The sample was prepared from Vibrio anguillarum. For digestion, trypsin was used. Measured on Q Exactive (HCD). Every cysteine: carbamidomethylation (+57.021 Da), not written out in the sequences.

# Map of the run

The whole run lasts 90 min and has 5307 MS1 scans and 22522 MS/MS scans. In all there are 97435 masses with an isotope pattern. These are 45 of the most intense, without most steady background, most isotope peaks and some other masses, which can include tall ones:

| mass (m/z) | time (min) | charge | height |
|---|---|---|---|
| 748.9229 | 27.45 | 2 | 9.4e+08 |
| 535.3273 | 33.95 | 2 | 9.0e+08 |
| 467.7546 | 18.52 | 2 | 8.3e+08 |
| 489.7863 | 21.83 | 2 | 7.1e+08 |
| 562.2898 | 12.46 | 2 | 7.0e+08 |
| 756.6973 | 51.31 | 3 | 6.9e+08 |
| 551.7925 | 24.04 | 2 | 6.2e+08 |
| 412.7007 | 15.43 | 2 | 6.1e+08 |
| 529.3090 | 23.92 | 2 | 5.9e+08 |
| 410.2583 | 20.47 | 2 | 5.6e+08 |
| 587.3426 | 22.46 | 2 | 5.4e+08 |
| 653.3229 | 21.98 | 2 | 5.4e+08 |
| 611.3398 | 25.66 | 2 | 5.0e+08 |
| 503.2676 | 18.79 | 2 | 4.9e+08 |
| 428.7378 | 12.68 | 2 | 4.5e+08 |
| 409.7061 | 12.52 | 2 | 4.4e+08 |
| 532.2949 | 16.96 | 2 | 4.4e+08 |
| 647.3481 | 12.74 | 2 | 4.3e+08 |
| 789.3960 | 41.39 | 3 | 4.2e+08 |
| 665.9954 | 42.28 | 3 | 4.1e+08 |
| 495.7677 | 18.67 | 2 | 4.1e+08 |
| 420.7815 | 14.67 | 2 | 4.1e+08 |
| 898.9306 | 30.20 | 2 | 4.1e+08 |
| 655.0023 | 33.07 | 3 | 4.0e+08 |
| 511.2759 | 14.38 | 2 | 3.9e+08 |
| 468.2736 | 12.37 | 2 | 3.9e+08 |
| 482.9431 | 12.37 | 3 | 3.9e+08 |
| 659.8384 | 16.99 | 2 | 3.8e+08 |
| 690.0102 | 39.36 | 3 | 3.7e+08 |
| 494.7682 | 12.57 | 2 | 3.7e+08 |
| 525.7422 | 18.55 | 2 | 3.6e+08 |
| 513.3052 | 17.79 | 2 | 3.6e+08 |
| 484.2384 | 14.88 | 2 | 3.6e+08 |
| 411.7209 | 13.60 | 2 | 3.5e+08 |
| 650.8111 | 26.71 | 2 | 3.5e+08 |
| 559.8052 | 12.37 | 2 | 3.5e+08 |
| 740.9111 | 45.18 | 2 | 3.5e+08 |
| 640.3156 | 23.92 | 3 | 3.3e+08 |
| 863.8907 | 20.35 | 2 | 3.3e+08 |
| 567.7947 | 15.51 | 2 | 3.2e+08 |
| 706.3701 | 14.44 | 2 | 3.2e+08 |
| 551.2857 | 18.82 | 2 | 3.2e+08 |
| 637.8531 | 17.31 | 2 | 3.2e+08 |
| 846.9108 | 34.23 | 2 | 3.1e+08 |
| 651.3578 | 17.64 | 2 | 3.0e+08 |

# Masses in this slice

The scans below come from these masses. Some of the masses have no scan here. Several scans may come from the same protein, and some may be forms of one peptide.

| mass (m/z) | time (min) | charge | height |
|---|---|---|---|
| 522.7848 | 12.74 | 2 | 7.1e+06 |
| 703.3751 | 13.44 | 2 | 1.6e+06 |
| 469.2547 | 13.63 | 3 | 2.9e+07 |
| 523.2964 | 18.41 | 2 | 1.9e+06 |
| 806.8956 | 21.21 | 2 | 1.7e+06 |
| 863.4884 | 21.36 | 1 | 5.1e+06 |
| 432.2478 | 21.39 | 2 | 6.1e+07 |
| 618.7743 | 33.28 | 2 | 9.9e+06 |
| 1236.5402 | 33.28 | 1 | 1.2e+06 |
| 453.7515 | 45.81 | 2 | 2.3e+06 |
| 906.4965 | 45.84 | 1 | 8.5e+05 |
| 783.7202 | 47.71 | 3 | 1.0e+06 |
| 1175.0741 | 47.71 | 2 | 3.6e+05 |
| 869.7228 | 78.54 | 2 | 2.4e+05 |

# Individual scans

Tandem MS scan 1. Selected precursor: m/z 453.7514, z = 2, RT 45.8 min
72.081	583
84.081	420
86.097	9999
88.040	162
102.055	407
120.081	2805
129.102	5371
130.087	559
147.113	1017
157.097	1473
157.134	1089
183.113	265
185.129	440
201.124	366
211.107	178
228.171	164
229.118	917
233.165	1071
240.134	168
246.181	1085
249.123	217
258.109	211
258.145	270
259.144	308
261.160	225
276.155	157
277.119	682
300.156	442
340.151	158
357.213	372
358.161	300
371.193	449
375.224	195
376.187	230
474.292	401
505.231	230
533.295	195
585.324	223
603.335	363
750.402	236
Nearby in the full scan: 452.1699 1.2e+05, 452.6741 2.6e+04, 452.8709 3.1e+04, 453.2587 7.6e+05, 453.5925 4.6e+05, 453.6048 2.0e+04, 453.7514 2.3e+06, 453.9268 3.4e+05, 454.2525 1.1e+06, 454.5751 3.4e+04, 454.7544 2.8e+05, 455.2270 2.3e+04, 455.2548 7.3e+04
Best candidate: (carb)-LFEVEVK
Confidence: high
Source protein: Large ribosomal subunit protein uL23 (rplW, A0A191W6I8)
Interpreted peaks: imm. V 72.08, imm. K-NH3 84.08, imm. L/I 86.10, imm. E 102.06, imm. F 120.08, a(1) 129.10, y(1)-NH3 130.09, y(1) 147.11, b(1) 157.10, internal EV-CO 201.12, internal EV-H2O 211.11, y(2)-H2O 228.17, internal EV 229.12, y(2) 246.18, internal FE-CO 249.12, internal FE 277.12, internal EVE-H2O 340.15, y(3)-H2O 357.21, internal EVE 358.16, y(3) 375.22, internal FEV 376.19, y(4) 474.29, internal FEVE 505.23, y(5)-H2O 585.32, y(5) 603.34, y(6) 750.40

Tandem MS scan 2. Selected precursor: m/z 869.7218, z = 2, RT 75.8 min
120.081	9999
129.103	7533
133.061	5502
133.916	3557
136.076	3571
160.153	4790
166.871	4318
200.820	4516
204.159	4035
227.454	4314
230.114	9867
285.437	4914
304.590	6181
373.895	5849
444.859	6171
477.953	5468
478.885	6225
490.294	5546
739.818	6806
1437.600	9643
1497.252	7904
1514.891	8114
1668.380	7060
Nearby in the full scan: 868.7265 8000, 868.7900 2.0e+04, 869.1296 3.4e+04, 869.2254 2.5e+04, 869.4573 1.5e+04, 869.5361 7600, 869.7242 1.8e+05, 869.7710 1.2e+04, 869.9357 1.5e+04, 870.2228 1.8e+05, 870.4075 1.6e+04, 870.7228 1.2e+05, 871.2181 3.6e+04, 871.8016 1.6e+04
Best candidate: unassigned

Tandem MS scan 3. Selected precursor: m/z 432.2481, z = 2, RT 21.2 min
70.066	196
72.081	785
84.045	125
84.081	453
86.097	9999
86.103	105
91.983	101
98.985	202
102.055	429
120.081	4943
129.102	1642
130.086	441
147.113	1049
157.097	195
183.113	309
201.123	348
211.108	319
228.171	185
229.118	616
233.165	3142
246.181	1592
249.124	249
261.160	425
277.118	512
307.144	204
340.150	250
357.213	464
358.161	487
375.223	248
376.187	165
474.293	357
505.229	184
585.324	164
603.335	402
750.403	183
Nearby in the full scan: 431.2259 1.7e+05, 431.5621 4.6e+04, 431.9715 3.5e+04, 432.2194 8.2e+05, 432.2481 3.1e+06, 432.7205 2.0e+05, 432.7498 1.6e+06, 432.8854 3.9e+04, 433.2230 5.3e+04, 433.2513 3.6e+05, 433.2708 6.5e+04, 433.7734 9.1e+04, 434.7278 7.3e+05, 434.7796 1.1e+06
Compared with scan 1, the neutral mass is about 43.01 Da lighter. Shared peaks include scan 1's y(1), y(2), y(3), y(4), y(5) and y(6).
Best candidate: LFEVEVK
Confidence: very high
Source protein: Large ribosomal subunit protein uL23 (rplW, A0A191W6I8)
Interpreted peaks: imm. V 72.08, imm. E-H2O 84.05, imm. K-NH3 84.08, imm. L/I 86.10, imm. E 102.06, imm. F 120.08, y(1)-H2O 129.10, y(1)-NH3 130.09, y(1) 147.11, internal EV-CO 201.12, internal EV-H2O 211.11, y(2)-H2O 228.17, internal EV 229.12, a(2) 233.17, y(2) 246.18, internal FE-CO 249.12, b(2) 261.16, internal FE 277.12, internal EVE-H2O 340.15, y(3)-H2O 357.21, internal EVE 358.16, y(3) 375.22, internal FEV 376.19, y(4) 474.29, internal FEVE 505.23, y(5)-H2O 585.32, y(5) 603.34, y(6) 750.40

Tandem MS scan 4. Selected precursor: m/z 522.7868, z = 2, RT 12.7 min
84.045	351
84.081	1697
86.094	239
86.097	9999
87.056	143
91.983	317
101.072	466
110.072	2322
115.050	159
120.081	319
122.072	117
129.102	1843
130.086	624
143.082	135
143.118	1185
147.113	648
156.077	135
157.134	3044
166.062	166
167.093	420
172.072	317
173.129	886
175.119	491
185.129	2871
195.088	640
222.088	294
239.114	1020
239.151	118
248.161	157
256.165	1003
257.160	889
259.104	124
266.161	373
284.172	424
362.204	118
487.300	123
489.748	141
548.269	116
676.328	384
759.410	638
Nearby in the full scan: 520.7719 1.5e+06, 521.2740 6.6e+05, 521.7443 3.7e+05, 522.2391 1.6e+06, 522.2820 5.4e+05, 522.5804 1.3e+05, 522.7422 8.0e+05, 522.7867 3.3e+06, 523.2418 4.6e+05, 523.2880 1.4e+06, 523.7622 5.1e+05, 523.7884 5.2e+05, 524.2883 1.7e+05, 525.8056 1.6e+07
Best candidate: LAAIQDANTK
Confidence: very high
Source protein: Oxidative stress defense protein (DYL72_09885, A0A289G9F7)
Interpreted peaks: imm. Q-NH3 84.05, imm. K-NH3 84.08, imm. L/I 86.10, imm. N 87.06, imm. Q 101.07, y(1)-H2O 129.10, y(1)-NH3 130.09, internal AA 143.08, y(1) 147.11, a(2) 157.13, b(2) 185.13, y(2) 248.16, b(3) 256.17, y(3) 362.20, y(5) 548.27, y(6) 676.33

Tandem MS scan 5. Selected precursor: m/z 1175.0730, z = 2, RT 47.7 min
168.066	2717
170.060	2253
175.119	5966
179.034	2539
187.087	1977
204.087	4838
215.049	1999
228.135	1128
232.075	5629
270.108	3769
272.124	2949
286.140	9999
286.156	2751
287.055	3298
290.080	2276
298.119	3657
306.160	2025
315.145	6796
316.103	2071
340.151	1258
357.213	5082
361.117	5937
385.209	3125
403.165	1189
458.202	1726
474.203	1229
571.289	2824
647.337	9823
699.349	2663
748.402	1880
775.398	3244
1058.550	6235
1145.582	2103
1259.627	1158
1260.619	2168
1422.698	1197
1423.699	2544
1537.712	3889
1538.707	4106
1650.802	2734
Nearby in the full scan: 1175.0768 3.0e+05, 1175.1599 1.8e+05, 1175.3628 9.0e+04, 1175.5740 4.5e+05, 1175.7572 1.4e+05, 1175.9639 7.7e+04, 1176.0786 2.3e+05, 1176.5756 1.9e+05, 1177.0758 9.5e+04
Best candidate: LGDVWQIDYNSPSVQPIMMR
Confidence: very high
Source protein: Oxidative stress defense protein (DYL72_09885, A0A289G9F7)
Interpreted peaks: y(1) 175.12, internal VQ 228.14, internal GDV 272.12, b(3) 286.14, internal VW 286.16, y(2) 306.16, internal WQ 315.15, a(4) 357.21, b(4) 385.21, internal GDVW 458.20, b(5) 571.29, y(5) 647.34, b(6) 699.35, y(6) 775.40, y(9) 1058.55, y(10) 1145.58, y(11) 1259.63, y(12) 1422.70, y(13) 1537.71, y(13) M+1 1538.71, y(14) 1650.80

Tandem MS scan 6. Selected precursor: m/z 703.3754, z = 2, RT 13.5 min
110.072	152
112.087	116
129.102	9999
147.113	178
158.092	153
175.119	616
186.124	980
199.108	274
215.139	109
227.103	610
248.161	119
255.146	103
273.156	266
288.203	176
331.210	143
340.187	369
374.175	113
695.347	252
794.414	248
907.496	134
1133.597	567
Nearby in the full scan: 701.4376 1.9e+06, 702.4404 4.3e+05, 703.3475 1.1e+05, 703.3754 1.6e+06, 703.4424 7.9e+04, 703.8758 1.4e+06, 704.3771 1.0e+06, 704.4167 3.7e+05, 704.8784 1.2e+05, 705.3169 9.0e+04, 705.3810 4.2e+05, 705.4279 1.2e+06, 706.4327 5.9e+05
Best candidate: SGKPELVGYQATR
Confidence: high
Source protein: Oxidative stress defense protein (DYL72_09885, A0A289G9F7)
Interpreted peaks: imm. R-NH3 112.09, y(1)-NH3 158.09, y(1) 175.12, b(3)-H2O 255.15, b(3) 273.16, y(6) 695.35, y(7) 794.41, y(8) 907.50, y(10) 1133.60

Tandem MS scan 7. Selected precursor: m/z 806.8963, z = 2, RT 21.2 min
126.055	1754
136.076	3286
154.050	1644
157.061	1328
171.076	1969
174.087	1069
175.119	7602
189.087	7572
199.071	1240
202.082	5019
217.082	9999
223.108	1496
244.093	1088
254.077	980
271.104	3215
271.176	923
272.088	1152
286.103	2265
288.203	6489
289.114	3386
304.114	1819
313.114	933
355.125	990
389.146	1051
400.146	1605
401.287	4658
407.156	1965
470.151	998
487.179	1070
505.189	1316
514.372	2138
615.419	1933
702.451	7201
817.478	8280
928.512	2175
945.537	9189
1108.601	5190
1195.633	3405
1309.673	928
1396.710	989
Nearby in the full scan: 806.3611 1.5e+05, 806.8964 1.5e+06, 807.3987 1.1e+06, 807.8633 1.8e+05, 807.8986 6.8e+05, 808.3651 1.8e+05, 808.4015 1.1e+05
Best candidate: SESNSYQDSTLIIR
Confidence: very high
Source protein: Oxidative stress defense protein (DYL72_09885, A0A289G9F7)
Interpreted peaks: imm. Y 136.08, internal SN-CO 174.09, y(1) 175.12, a(2) 189.09, b(2)-H2O 199.07, internal SN 202.08, b(2) 217.08, internal QD 244.09, internal SNS-H2O 271.10, y(2)-NH3 271.18, b(3)-H2O 286.10, y(2) 288.20, internal SNS 289.11, b(3) 304.11, b(4)-H2O 400.15, y(3) 401.29, internal YQD 407.16, b(5)-H2O 487.18, b(5) 505.19, y(4) 514.37, y(5) 615.42, y(6) 702.45, y(7) 817.48, y(8)-NH3 928.51, y(8) 945.54, y(9) 1108.60, y(10) 1195.63, y(11) 1309.67, y(12) 1396.71

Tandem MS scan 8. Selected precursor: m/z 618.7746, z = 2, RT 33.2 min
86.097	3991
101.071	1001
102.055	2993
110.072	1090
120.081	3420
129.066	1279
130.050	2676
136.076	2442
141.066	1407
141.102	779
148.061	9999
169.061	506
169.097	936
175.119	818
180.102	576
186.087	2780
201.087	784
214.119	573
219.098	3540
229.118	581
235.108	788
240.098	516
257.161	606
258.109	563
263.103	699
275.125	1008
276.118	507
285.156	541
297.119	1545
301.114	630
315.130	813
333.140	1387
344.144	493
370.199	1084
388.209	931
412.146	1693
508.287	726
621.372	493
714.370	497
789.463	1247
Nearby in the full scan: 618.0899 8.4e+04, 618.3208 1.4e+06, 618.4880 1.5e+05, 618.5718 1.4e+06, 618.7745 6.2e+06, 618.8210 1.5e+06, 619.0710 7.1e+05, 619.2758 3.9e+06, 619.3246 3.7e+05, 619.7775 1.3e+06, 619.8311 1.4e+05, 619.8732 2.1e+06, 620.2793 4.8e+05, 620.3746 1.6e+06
Best candidate: EGQDLDFVGGAE
Confidence: high
Source protein: Large ribosomal subunit protein uL23 (rplW, A0A191W6I8)
Interpreted peaks: imm. L/I 86.10, imm. Q 101.07, a(1) 102.06, imm. F 120.08, internal GA 129.07, y(1)-H2O 130.05, y(1) 148.06, b(2)-H2O 169.06, internal GQ 186.09, y(2)-H2O 201.09, internal VGG 214.12, y(2) 219.10, internal DL 229.12, internal DF-CO 235.11, y(3)-H2O 258.11, internal DF 263.10, y(3) 276.12, internal VGGA 285.16, b(3)-H2O 297.12, internal GQD 301.11, b(3) 315.13, y(4) 333.14, internal DLD 344.14, b(4)-H2O 412.15
Probable co-eluting peptide: HHIPTGAYANFTEIEPALAYVR [z=4] - y(1) 175.12, b(2) 275.13, b(3) 388.21, y(4) 508.29, y(5) 621.37, b(7) 714.37, y(7) 789.46

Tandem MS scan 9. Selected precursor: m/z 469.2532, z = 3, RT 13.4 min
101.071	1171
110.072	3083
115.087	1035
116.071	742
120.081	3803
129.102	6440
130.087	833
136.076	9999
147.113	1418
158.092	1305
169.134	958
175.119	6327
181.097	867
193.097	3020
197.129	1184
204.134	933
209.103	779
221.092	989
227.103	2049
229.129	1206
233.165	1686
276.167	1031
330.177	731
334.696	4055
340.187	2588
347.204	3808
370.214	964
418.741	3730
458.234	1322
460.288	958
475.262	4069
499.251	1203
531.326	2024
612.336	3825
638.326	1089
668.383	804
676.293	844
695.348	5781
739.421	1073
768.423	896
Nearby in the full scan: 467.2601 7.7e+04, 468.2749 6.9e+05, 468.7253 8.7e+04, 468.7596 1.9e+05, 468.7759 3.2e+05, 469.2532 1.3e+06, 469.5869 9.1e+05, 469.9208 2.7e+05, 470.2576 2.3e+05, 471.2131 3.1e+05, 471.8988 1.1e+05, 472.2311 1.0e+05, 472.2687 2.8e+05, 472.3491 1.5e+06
Best candidate: SGKPELVGYQATR
Confidence: very high
Source protein: Oxidative stress defense protein (DYL72_09885, A0A289G9F7)
Interpreted peaks: imm. Q 101.07, imm. Y 136.08, y(1)-NH3 158.09, y(1) 175.12, internal GY-CO 193.10, internal GY 221.09, internal PE 227.10, y(4)-H2O(2+) 229.13, y(2) 276.17, y(3)-NH3 330.18, internal PEL 340.19, y(3) 347.20, y(4)-NH3 458.23, y(4) 475.26, b(5) 499.25, b(6) 612.34, y(5) 638.33, y(6) 695.35, b(8) 768.42

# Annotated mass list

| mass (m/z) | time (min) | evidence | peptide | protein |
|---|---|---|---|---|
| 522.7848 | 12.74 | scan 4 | LAAIQDANTK | Oxidative stress defense protein (A0A289G9F7) |
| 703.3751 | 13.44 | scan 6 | SGKPELVGYQATR | Oxidative stress defense protein (A0A289G9F7) |
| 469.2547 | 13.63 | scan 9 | SGKPELVGYQATR | Oxidative stress defense protein (A0A289G9F7) |
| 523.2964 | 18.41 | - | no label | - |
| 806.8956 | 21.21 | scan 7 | SESNSYQDSTLIIR | Oxidative stress defense protein (A0A289G9F7) |
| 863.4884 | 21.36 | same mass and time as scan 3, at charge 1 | LFEVEVK | rplW |
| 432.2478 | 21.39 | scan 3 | LFEVEVK | rplW |
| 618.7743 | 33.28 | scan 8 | EGQDLDFVGGAE | rplW |
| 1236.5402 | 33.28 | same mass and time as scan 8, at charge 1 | EGQDLDFVGGAE | rplW |
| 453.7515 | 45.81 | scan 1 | (carb)-LFEVEVK | rplW |
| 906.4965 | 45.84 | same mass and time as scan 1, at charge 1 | (carb)-LFEVEVK | rplW |
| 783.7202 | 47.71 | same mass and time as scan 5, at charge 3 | LGDVWQIDYNSPSVQPIMMR | Oxidative stress defense protein (A0A289G9F7) |
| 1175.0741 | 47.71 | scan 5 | LGDVWQIDYNSPSVQPIMMR | Oxidative stress defense protein (A0A289G9F7) |
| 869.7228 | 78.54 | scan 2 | no label | - |

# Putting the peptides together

- Scans 1, 3 and 8: 2 peptides of Large ribosomal subunit protein uL23 (rplW, A0A191W6I8). These scans cover residues 50-56 and 89-100 of its 100 residues.
- Scans 4, 5, 6, 7 and 9: 4 peptides of Oxidative stress defense protein (DYL72_09885, A0A289G9F7). These scans cover residues 106-118, 164-173, 185-204 and 212-225 of its 236 residues.